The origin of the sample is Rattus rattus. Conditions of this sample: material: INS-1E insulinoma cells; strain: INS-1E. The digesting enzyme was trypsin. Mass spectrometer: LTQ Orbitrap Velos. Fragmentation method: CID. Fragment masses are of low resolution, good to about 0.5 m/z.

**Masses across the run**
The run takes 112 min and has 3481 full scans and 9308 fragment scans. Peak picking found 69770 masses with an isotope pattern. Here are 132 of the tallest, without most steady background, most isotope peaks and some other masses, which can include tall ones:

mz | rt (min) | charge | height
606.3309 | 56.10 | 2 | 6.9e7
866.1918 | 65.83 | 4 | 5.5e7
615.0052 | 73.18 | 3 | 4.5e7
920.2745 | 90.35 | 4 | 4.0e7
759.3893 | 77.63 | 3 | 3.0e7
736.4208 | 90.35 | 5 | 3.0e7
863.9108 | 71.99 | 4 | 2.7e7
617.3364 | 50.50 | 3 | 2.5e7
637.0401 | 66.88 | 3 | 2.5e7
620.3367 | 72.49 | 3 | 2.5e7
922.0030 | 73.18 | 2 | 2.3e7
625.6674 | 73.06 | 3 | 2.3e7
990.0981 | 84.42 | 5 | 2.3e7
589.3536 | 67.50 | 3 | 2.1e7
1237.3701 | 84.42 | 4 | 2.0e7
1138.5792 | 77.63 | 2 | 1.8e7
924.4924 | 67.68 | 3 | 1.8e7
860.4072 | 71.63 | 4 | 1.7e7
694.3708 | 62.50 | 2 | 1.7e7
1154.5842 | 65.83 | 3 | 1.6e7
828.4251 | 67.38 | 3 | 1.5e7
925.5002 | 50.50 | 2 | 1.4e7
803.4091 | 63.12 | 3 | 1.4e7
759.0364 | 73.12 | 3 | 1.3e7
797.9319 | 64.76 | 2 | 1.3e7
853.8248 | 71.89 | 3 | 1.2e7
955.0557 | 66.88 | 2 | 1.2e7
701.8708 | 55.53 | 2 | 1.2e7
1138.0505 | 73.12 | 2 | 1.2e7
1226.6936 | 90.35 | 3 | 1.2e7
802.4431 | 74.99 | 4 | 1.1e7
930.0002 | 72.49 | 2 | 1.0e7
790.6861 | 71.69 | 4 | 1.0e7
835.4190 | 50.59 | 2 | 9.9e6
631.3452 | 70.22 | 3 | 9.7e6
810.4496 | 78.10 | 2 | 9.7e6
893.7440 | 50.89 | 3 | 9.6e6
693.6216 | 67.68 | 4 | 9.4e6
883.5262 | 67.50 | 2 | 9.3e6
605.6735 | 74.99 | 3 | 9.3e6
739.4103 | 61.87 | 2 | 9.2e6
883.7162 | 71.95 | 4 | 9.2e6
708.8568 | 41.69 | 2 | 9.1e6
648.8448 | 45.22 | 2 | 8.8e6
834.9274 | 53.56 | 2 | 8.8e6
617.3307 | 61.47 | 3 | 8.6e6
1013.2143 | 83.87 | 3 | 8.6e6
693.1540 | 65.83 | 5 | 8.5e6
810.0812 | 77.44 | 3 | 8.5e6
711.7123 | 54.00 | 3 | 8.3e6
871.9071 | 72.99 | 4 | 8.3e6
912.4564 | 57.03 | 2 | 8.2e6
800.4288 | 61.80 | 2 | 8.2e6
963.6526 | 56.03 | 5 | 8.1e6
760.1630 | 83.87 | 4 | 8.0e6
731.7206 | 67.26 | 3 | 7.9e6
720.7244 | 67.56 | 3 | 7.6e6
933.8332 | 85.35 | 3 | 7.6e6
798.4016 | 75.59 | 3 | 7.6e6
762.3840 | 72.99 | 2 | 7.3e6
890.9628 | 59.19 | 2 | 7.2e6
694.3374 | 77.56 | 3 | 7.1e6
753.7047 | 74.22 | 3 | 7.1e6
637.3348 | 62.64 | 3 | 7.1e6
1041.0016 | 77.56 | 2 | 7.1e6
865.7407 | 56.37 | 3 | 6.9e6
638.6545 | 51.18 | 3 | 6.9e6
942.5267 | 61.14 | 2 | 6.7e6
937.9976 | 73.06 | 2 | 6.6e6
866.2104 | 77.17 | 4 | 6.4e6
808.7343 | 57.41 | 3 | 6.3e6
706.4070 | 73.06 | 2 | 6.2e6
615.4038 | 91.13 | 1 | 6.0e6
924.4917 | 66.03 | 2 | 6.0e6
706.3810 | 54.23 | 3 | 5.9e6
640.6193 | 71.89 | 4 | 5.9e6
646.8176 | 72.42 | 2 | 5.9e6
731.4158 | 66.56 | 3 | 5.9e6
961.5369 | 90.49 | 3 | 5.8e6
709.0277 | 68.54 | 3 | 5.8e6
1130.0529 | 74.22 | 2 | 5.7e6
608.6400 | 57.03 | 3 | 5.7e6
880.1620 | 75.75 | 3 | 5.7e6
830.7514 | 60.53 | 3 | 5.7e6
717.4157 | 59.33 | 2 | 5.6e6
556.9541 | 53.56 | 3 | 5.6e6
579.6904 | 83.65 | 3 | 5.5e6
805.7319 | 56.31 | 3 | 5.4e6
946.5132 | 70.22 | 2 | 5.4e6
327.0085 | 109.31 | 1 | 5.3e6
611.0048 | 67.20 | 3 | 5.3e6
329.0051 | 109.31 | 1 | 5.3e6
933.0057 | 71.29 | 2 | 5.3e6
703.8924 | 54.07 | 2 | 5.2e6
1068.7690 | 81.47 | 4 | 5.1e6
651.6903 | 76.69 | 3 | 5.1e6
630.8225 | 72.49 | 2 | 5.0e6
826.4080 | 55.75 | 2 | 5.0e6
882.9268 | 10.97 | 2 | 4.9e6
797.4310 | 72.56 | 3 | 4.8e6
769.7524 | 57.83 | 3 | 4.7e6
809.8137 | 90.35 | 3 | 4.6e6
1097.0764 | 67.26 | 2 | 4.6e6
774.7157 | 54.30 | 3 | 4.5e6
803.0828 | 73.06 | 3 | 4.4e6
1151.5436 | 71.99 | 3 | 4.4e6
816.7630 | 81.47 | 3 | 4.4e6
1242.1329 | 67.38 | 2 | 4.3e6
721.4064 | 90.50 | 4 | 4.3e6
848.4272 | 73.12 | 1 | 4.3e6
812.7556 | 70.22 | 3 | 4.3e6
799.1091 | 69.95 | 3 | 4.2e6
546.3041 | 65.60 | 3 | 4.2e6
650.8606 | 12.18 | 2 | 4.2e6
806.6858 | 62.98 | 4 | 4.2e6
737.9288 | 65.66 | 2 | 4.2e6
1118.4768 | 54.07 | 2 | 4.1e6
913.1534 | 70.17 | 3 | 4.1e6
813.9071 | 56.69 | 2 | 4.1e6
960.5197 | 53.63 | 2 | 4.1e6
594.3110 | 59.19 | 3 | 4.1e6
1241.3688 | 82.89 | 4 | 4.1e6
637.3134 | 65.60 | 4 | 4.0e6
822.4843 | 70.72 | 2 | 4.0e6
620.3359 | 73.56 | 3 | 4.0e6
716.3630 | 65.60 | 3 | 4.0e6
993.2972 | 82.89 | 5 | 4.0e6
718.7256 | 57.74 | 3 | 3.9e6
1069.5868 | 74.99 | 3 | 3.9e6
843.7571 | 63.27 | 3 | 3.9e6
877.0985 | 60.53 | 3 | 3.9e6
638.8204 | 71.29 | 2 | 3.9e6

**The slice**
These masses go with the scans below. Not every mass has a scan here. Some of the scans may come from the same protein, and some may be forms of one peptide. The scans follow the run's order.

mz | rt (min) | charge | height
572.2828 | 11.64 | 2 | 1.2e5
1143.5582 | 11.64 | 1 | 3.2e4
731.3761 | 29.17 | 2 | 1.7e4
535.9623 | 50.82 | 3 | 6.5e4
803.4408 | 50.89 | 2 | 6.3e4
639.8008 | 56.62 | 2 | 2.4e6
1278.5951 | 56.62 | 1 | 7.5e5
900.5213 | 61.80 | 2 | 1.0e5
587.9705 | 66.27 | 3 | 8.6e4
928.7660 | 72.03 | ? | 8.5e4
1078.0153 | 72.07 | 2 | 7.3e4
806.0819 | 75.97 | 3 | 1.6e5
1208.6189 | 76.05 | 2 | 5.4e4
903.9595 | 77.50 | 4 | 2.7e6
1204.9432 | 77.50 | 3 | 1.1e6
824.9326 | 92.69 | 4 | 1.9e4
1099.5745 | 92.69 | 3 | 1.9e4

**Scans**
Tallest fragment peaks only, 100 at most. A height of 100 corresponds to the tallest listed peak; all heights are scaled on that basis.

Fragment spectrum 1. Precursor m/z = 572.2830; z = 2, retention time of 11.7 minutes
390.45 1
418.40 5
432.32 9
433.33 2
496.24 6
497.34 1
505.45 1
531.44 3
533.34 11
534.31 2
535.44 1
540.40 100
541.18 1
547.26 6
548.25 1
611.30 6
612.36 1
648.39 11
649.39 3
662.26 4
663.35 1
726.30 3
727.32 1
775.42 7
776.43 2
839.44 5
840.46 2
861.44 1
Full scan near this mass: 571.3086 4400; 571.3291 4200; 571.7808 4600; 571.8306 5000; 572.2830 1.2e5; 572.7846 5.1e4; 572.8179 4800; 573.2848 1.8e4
Candidates:
1. [iTRAQ8plex]-IDDM[Oxidation]SSR	near certain, 98%
Source protein: Heat shock factor-binding protein 1 (Hsbp1, Q8K3X8, Rattus norvegicus)
Annotation: y4 496.24 | y5 611.30 | y6 726.30 | b1 418.40 | b2 533.34 | b3 648.39 | y4 M+1 497.34 | b2 M+1 534.31 | y5 M+1 612.36 | b3 M+1 649.39 | y6 M+1 727.32

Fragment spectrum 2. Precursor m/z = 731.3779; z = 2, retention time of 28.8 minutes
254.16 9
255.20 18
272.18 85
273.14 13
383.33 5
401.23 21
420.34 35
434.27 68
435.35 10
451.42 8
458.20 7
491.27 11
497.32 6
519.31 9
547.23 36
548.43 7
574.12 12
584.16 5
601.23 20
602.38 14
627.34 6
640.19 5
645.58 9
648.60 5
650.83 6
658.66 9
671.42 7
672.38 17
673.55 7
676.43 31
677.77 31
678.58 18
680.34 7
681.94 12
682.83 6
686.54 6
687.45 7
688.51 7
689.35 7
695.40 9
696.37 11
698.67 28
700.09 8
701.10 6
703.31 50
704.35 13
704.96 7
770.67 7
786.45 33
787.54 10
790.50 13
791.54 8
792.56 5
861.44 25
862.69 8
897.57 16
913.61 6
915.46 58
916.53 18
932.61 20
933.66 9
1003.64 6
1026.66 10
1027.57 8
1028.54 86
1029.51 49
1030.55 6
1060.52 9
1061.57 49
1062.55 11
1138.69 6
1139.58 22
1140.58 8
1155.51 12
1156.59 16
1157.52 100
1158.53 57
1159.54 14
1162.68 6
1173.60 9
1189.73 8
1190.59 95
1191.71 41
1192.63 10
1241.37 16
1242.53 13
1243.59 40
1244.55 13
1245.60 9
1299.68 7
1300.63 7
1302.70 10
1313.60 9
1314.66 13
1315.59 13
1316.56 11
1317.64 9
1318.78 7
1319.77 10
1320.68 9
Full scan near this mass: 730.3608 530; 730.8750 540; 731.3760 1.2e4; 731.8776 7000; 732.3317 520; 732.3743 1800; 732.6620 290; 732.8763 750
Candidates:
1. [iTRAQ8plex]-EIENAAEEPR	near certain, 99%
Source protein: Ubiquitin carboxyl-terminal hydrolase 47 (Usp47, A0A8I6A571, Rattus norvegicus) (or a close relative)
Annotation: y2 272.18 | y3 401.23 | y5 601.23 | y6 672.38 | y7 786.45 | y8 915.46 | y8^2 458.20 | y9 1028.54 | b1 434.27 | b2 547.23 | b3 676.43 | b4 790.50 | b5 861.44 | b6 932.61 | b7 1061.57 | b8 1190.59 | y2-18 254.16 | y2-17 255.20 | y3-18 383.33 | b8-17 1173.60 | a2 519.31 | a8 1162.68 | b1 M+1 435.35 | y6 M+1 673.55 | y7 M+1 787.54 | b4 M+1 791.54 | y8 M+1 916.53 | b6 M+1 933.66 | y9 M+1 1029.51 | b7 M+1 1062.55 | b8 M+1 1191.71

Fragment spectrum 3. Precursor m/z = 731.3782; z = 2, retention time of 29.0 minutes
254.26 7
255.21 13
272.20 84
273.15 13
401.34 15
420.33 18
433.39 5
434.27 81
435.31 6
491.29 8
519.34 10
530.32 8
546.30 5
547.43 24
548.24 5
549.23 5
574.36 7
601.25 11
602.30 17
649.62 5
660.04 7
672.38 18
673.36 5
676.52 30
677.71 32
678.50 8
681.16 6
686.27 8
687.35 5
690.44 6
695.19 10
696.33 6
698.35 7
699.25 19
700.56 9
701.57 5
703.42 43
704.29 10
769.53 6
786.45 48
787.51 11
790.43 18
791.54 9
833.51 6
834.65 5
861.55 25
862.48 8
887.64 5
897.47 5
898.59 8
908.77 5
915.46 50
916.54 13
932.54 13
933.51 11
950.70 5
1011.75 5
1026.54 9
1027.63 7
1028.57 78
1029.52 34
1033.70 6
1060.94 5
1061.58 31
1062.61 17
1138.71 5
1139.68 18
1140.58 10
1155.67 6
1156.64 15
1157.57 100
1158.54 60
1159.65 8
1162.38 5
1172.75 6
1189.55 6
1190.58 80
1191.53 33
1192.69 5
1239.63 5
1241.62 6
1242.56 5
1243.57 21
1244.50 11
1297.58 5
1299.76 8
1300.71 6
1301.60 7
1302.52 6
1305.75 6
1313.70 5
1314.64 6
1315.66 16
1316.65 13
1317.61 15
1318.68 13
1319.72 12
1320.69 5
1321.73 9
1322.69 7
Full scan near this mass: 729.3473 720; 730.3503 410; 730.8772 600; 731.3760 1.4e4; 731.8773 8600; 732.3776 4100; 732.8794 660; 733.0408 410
The same precursor as scan 2 and at about the same time. Shared peaks include that scan's b8, y2, y3, y5, y6, y7, y8 and y9.
Candidates:
1. [iTRAQ8plex]-EIENAAEEPR	near certain, 99%
Source protein: Ubiquitin carboxyl-terminal hydrolase 47 (Usp47, A0A8I6A571, Rattus norvegicus) (or a close relative)
Annotation: y2 272.20 | y3 401.34 | y4 530.32 | y5 601.25 | y6 672.38 | y7 786.45 | y8 915.46 | y9 1028.57 | b1 434.27 | b2 547.43 | b3 676.52 | b4 790.43 | b5 861.55 | b6 932.54 | b7 1061.58 | b8 1190.58 | y2-18 254.26 | y2-17 255.21 | y8-18 897.47 | a2 519.34 | a5 833.51 | b1 M+1 435.31 | b2 M+1 548.24 | y6 M+1 673.36 | y7 M+1 787.51 | b4 M+1 791.54 | b5 M+1 862.48 | y8 M+1 916.54 | y9 M+1 1029.52 | b7 M+1 1062.61 | b8 M+1 1191.53

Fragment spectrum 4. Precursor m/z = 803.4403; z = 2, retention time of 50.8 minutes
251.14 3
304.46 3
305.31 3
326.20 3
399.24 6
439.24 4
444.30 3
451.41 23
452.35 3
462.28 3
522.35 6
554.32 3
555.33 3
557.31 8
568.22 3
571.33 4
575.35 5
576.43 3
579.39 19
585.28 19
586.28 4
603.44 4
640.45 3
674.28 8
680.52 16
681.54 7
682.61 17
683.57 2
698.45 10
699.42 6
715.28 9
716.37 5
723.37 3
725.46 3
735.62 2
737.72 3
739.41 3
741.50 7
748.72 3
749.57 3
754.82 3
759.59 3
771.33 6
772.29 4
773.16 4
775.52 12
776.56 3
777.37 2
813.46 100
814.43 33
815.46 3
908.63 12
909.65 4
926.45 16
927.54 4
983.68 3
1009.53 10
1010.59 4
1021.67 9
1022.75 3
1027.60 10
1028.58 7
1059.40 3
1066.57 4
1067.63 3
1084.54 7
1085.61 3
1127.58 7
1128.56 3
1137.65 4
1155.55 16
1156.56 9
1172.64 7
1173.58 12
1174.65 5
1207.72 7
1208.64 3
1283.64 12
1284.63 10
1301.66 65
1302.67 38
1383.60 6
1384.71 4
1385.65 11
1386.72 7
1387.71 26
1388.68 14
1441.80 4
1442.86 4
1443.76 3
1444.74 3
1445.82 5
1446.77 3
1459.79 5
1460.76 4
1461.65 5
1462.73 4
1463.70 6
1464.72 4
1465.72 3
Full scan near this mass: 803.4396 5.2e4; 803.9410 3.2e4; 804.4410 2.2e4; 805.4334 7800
Candidates:
1. [Acetyl]-AERGELDLTGAK[iTRAQ8plex]	near certain, 99%
Source protein: General transcription factor IIF subunit 2 (Gtf2f2, Q01750, Rattus norvegicus)
Annotation: y1 451.41 | y2 522.35 | y3 579.39 | y4 680.52 | y6 908.63 | y7 1021.67 | y9 1207.72 | y10^2 682.61 | b3 399.24 | b5 585.28 | b6 698.45 | b7 813.46 | b8 926.45 | b9 1027.60 | b10 1084.54 | b11 1155.55 | y5-18 775.52 | b4-17 439.24 | b5-17 568.22 | b9-18 1009.53 | b10-18 1066.57 | b11-18 1137.65 | a5 557.31 | y1 M+1 452.35 | b5 M+1 586.28 | b7 M+1 814.43 | b8 M+1 927.54 | y7 M+1 1022.75 | b9 M+1 1028.58 | b10 M+1 1085.61 | b11 M+1 1156.56 | y9 M+1 1208.64

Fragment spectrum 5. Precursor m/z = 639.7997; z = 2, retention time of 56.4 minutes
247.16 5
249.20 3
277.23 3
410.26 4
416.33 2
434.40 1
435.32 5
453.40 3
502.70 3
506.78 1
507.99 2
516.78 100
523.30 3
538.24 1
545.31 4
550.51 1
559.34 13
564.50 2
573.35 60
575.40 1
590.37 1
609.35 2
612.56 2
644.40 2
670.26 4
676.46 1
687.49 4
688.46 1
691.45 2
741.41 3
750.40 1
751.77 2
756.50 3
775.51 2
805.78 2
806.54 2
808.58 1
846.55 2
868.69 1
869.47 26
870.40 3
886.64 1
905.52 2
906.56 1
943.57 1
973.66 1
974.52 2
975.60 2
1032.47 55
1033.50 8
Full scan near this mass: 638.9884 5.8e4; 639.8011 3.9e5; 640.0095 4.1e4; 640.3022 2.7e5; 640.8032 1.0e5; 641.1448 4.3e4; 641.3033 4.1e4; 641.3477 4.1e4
Candidates:
1. [iTRAQ8plex]-W[Dioxidation]M[Oxidation]AQYID	very likely, 90%
Source protein: Small COPII coat GTPase SAR1B (Sar1b, Q5HZY2, Rattus norvegicus)
Annotation: y2 247.16 | y3 410.26 | y6 756.50 | b1 523.30 | b2 670.26 | b3 741.41 | b4 869.47 | b5 1032.47 | b4 M+1 870.40 | b5 M+1 1033.50

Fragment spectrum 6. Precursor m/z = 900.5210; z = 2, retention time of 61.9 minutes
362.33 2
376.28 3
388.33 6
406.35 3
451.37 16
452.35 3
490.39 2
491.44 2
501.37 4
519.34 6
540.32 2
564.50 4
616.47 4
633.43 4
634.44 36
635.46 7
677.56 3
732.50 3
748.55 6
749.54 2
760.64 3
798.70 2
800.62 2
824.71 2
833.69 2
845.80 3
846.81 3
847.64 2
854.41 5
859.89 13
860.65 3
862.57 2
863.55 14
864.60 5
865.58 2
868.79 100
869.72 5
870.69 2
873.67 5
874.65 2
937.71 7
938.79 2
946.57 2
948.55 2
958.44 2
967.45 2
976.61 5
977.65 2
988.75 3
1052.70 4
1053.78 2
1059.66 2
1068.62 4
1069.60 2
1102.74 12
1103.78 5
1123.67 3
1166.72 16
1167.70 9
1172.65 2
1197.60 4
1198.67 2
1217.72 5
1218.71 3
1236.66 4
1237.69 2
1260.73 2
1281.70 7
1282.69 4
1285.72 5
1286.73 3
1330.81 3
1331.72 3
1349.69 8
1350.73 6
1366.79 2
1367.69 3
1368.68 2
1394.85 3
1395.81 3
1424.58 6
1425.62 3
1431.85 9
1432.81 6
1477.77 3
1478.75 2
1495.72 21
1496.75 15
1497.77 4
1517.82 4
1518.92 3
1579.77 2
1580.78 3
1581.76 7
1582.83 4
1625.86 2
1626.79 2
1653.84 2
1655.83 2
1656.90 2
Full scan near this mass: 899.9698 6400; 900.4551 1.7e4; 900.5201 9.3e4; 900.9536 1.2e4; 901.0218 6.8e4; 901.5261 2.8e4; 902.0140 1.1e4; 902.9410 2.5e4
Candidates:
1. [iTRAQ8plex]-TM[Oxidation]ERVMPALK[iTRAQ8plex]	toss-up, 55%
2. [iTRAQ8plex]-TMERVM[Oxidation]PALK[iTRAQ8plex]	long shot, 15%
3. anything else	long shot, 30%
The doubt is over which residue is modified.
Source protein: Apolipoprotein B-100 (Apob, Q7TMA5, Rattus norvegicus), if the peptide is right
Annotation, taking the likeliest candidate: y1 451.37 | y2 564.50 | y3 635.46 | y4 732.50 | y5 863.55 | y9 1394.85 | b1 406.35 | b6 1068.62 | b8 1236.66 | b9 1349.69 | y1 M+1 452.35 | y5 M+1 864.60 | b6 M+1 1069.60 | b8 M+1 1237.69 | b9 M+1 1350.73 | y9 M+1 1395.81

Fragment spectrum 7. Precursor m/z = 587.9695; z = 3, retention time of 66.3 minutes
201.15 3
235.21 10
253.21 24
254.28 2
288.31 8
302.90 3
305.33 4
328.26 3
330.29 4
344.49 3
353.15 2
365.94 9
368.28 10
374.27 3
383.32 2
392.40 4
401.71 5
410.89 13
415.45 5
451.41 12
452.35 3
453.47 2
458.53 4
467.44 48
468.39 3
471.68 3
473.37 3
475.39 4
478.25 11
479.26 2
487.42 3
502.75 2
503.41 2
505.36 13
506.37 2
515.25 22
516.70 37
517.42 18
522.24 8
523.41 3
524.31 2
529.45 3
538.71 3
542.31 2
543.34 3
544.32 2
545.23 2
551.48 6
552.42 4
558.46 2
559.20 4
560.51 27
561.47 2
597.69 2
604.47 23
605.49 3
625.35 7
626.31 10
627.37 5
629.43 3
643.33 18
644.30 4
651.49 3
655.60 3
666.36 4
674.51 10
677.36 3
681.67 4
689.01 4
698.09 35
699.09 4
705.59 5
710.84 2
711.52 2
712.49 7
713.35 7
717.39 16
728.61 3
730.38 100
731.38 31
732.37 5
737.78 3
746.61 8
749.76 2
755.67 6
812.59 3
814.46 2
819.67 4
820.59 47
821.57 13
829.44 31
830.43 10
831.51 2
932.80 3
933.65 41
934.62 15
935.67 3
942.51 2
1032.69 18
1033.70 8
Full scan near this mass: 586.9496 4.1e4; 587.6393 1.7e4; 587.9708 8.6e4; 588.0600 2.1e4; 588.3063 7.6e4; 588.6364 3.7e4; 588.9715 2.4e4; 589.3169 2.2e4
Candidates:
1. [iTRAQ8plex]-SIVTDLVSQM[Oxidation]DPH	near certain, 99%
Source protein: Dynamin-like GTPase OPA1, mitochondrial (Opa1, Q2TA68, Rattus norvegicus)
Annotation: y2 253.21 | y3 368.28 | y4 515.25 | y5 643.33 | y6 730.38 | y6^2 365.94 | y7 829.44 | y8 942.51 | b1 392.40 | b2 505.36 | b3 604.47 | b4 705.59 | b5 820.59 | b5^2 410.89 | b6 933.65 | b6^2 467.44 | b7 1032.69 | b7^2 516.70 | b8^2 560.51 | b10^2 698.09 | y2-18 235.21 | y5-18 625.35 | y5-17 626.31 | b2-18 487.42 | b2 M+1 506.37 | b3 M+1 605.49 | y5-17 M+1 627.37 | y5 M+1 644.30 | y6 M+1 731.38 | b5 M+1 821.57 | y7 M+1 830.43 | b6 M+1 934.62 | b7 M+1 1033.70

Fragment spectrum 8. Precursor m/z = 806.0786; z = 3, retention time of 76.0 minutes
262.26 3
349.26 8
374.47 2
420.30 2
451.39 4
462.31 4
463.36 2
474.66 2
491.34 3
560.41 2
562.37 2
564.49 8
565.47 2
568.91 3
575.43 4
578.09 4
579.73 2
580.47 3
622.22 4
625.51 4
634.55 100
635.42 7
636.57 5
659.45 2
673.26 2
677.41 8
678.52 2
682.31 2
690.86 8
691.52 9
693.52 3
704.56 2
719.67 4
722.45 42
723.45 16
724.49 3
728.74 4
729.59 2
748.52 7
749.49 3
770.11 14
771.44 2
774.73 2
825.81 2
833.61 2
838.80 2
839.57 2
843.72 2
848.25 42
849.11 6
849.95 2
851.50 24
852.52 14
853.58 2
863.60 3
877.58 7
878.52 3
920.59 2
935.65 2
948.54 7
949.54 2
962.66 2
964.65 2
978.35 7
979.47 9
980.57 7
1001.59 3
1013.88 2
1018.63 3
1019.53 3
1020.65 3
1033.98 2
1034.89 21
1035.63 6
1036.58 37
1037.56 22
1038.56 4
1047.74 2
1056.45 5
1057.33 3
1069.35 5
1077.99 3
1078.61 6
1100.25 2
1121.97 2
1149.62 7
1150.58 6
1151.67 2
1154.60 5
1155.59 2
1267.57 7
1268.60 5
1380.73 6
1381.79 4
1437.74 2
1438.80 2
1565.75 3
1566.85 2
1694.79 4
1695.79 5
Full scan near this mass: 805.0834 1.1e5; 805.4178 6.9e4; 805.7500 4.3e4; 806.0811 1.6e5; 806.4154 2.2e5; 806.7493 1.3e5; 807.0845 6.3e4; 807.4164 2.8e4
Candidates:
1. [iTRAQ8plex]-FQIMSDQIIGRIDDMSSR	near certain, 98%
Source protein: Heat shock factor-binding protein 1 (Hsbp1, Q8K3X8, Rattus norvegicus)
Annotation: y2 262.26 | y3 349.26 | y8 979.47 | y9 1036.58 | y10 1149.62 | b2 580.47 | b3 693.52 | b7 1154.60 | b8^2 634.55 | b9 1380.73 | b9^2 690.86 | b10 1437.74 | b15^2 1034.89 | y4-18 462.31 | y9-17 1019.53 | y8 M+1 980.57 | y9-17 M+1 1020.65 | y9 M+1 1037.56 | y10 M+1 1150.58 | b7 M+1 1155.59 | b9 M+1 1381.79 | b10 M+1 1438.80

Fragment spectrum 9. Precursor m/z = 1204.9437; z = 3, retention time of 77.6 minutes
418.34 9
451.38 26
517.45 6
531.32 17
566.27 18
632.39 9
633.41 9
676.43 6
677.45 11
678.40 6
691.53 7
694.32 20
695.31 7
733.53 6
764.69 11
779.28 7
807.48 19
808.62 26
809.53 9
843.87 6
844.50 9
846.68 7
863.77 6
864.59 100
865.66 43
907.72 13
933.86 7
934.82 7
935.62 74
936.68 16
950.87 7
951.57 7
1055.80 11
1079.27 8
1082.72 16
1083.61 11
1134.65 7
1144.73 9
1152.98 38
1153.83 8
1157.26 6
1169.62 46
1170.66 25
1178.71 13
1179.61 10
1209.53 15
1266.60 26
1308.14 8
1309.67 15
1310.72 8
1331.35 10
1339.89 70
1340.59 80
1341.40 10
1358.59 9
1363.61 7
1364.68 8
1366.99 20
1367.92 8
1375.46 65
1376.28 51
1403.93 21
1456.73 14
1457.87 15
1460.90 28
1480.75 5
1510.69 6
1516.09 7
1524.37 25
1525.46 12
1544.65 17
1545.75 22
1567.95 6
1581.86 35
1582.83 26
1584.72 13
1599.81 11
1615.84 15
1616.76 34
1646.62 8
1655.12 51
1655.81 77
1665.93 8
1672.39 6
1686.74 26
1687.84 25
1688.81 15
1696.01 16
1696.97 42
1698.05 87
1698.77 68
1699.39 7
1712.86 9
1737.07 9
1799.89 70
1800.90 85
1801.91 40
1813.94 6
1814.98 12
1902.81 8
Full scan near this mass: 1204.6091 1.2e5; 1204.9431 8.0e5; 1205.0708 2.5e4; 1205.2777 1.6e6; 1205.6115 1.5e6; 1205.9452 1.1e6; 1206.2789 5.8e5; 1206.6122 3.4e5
Candidates:
1. [iTRAQ8plex]-LLTM[Dioxidation]EMNPDYAAITQQM[Oxidation]LNFAGLQDK[iTRAQ8plex]	likely, 65%
2. [iTRAQ8plex]-LLTMEM[Dioxidation]NPDYAAITQQM[Oxidation]LNFAGLQDK[iTRAQ8plex]	long shot, 20%
The doubt is over which residue is modified.
Source protein: Catechol O-methyltransferase (Comt, P22734, Rattus norvegicus)
Annotation, taking the likeliest candidate: y1 451.38 | y2 566.27 | y3 694.32 | y4 807.48 | y5 864.59 | y6 935.62 | y7 1082.72 | y9 1309.67 | y10 1456.73 | y11 1584.72 | y12 1712.86 | y13 1813.94 | y13^2 907.72 | b1 418.34 | b2 531.32 | b3 632.39 | b7 1169.62 | b10 1544.65 | b11 1615.84 | b12 1686.74 | b13 1799.89 | b14^2 950.87 | b16^2 1079.27 | b17^2 1152.98 | b18^2 1209.53 | b20^2 1339.89 | b21^2 1375.46 | b22^2 1403.93 | b24^2 1524.37 | b25^2 1581.86 | y3-18 676.43 | y3-17 677.45 | y8-18 1178.71 | b9-18 1363.61 | b9-17 1364.68 | b8 or b19^2 1266.60 | y3-17 M+1 678.40 | y3 M+1 695.31 | y5 M+1 865.66 | y6 M+1 936.68 | y7 M+1 1083.61 | b7 M+1 1170.66 | y8-18 M+1 1179.61 | y9 M+1 1310.72 | y10 M+1 1457.87 | b12 M+1 1687.84 | b13 M+1 1800.90

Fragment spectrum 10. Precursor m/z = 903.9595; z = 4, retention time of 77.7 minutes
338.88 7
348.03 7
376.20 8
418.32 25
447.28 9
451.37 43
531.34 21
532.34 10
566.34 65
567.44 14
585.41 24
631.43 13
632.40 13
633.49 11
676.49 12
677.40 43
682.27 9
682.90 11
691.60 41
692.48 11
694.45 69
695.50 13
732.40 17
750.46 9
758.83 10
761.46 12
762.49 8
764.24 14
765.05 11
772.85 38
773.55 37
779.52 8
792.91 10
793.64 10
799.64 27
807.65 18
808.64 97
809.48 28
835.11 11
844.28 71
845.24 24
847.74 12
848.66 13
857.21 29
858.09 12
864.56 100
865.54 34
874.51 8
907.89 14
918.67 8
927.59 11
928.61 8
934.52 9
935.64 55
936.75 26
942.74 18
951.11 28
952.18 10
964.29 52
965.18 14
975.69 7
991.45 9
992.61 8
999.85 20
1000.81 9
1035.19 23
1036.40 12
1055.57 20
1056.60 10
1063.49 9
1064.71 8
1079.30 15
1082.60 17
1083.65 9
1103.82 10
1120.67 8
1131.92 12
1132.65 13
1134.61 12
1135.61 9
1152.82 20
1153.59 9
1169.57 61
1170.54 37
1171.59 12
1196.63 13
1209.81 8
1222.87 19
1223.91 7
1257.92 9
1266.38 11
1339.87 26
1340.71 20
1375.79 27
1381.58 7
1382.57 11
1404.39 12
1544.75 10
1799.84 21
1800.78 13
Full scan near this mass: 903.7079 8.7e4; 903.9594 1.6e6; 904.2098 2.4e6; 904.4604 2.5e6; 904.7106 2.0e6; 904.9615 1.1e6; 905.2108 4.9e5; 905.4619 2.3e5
Candidates:
1. [iTRAQ8plex]-LLTM[Dioxidation]EMNPDYAAITQQM[Oxidation]LNFAGLQDK[iTRAQ8plex]	toss-up, 60%
2. [iTRAQ8plex]-LLTMEM[Dioxidation]NPDYAAITQQM[Oxidation]LNFAGLQDK[iTRAQ8plex]	long shot, 25%
The doubt is over which residue is modified.
Source protein: Catechol O-methyltransferase (Comt, P22734, Rattus norvegicus)
Annotation, taking the likeliest candidate: y1 451.37 | y2 566.34 | y3 694.45 | y3^2 348.03 | y4 807.65 | y5 864.56 | y6 935.64 | y7 1082.60 | y8 1196.63 | y12^2 857.21 | y14^2 964.29 | y15^2 999.85 | y16^2 1035.19 | y19^2 1222.87 | b1 418.32 | b2 531.34 | b3 632.40 | b6 1055.57 | b7 1169.57 | b9 1381.58 | b9^2 691.60 | b10 1544.75 | b11^2 808.64 | b13 1799.84 | b14^2 951.11 | b16^2 1079.30 | b17^2 1152.82 | b19^2 1266.38 | b20^2 1339.87 | y3-17 677.40 | y3-18^2 338.88 | y6-17 918.67 | b2 M+1 532.34 | y2 M+1 567.44 | y3 M+1 695.50 | y5 M+1 865.54 | y6 M+1 936.75 | b6 M+1 1056.60 | y7 M+1 1083.65 | b7 M+1 1170.54 | b13 M+1 1800.78

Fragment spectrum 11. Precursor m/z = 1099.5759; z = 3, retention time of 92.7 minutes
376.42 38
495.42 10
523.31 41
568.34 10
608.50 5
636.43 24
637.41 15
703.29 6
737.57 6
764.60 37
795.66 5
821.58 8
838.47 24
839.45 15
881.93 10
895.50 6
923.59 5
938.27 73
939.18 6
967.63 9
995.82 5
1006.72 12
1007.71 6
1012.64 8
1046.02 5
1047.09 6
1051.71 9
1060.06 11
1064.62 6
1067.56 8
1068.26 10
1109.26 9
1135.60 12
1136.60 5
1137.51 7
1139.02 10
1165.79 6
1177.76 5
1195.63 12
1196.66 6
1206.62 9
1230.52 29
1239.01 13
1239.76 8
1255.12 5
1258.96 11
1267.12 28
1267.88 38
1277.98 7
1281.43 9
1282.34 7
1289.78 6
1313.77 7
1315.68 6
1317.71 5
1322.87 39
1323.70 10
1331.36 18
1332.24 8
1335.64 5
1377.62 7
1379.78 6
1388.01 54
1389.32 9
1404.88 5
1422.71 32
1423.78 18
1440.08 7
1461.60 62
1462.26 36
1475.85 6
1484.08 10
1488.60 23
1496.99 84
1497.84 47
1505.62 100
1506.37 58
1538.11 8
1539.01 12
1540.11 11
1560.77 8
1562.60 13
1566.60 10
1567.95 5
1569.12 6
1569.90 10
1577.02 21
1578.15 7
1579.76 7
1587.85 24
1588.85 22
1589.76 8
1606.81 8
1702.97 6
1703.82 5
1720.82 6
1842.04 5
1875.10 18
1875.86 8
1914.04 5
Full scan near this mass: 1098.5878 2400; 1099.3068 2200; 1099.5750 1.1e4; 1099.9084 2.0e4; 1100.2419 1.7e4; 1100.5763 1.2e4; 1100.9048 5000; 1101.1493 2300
Candidates:
1. [iTRAQ8plex]-AFLQGGQEATDIALLLRDLETSC[Carbamidomethyl]SDIR	near certain, 99%
Source protein: Dynactin subunit 1 (Dctn1, P28023, Rattus norvegicus)
Annotation: y6 737.57 | y7 838.47 | y8 967.63 | y10 1195.63 | y16 1875.10 | y16^2 938.27 | y17^2 995.82 | y18^2 1046.02 | y22^2 1239.01 | y23^2 1267.12 | y24^2 1331.36 | y25^2 1388.01 | y26^2 1461.60 | b1 376.42 | b2 523.31 | b3 636.43 | b4 764.60 | b5 821.58 | b7 1006.72 | b8 1135.60 | b9 1206.62 | b11 1422.71 | b13 1606.81 | b17^2 1051.71 | b18^2 1109.26 | b19^2 1165.79 | b20^2 1230.52 | b25^2 1505.62 | b10-18 1289.78 | b14-17 1702.97 | a2 495.42 | a3 608.50 | y15^2 or y24-18^3 881.93 | y7 M+1 839.45 | b7 M+1 1007.71 | b8 M+1 1136.60 | y10 M+1 1196.66 | b11 M+1 1423.78 | b14-17 M+1 1703.82

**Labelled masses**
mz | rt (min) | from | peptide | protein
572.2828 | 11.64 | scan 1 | [iTRAQ8plex]-IDDM[Oxidation]SSR | Hsbp1
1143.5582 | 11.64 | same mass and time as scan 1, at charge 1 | [iTRAQ8plex]-IDDM[Oxidation]SSR | Hsbp1
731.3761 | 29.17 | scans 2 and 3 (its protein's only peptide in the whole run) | [iTRAQ8plex]-EIENAAEEPR | Usp47 (or a close relative) (rests on one peptide)
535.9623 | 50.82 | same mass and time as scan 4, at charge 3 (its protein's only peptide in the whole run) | [Acetyl]-AERGELDLTGAK[iTRAQ8plex] | Gtf2f2 (rests on one peptide)
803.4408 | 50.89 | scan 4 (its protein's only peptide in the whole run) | [Acetyl]-AERGELDLTGAK[iTRAQ8plex] | Gtf2f2 (rests on one peptide)
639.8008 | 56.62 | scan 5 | [iTRAQ8plex]-W[Dioxidation]M[Oxidation]AQYID | Sar1b
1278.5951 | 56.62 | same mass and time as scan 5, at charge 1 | [iTRAQ8plex]-W[Dioxidation]M[Oxidation]AQYID | Sar1b
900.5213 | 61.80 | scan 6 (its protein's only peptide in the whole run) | [iTRAQ8plex]-TM[Oxidation]ERVMPALK[iTRAQ8plex] (uncertain) | Apob, if the peptide is right (rests on one peptide)
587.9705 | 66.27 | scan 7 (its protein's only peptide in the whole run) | [iTRAQ8plex]-SIVTDLVSQM[Oxidation]DPH | Opa1 (rests on one peptide)
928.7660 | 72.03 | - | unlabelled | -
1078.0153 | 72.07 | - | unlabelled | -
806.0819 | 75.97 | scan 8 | [iTRAQ8plex]-FQIMSDQIIGRIDDMSSR | Hsbp1
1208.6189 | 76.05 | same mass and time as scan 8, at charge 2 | [iTRAQ8plex]-FQIMSDQIIGRIDDMSSR | Hsbp1
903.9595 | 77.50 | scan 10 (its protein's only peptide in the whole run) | [iTRAQ8plex]-LLTM[Dioxidation]EMNPDYAAITQQM[Oxidation]LNFAGLQDK[iTRAQ8plex] (site uncertain) | Comt (rests on one peptide)
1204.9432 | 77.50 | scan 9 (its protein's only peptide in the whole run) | [iTRAQ8plex]-LLTM[Dioxidation]EMNPDYAAITQQM[Oxidation]LNFAGLQDK[iTRAQ8plex] (site uncertain) | Comt (rests on one peptide)
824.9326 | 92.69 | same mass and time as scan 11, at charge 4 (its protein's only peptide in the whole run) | [iTRAQ8plex]-AFLQGGQEATDIALLLRDLETSC[Carbamidomethyl]SDIR | Dctn1 (rests on one peptide)
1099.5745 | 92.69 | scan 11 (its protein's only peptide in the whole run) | [iTRAQ8plex]-AFLQGGQEATDIALLLRDLETSC[Carbamidomethyl]SDIR | Dctn1 (rests on one peptide)

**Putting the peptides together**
- Scans 1 and 8: 2 peptides of Heat shock factor-binding protein 1 (Hsbp1, Q8K3X8, Rattus norvegicus). These scans cover residues 27-44 of its 76 residues.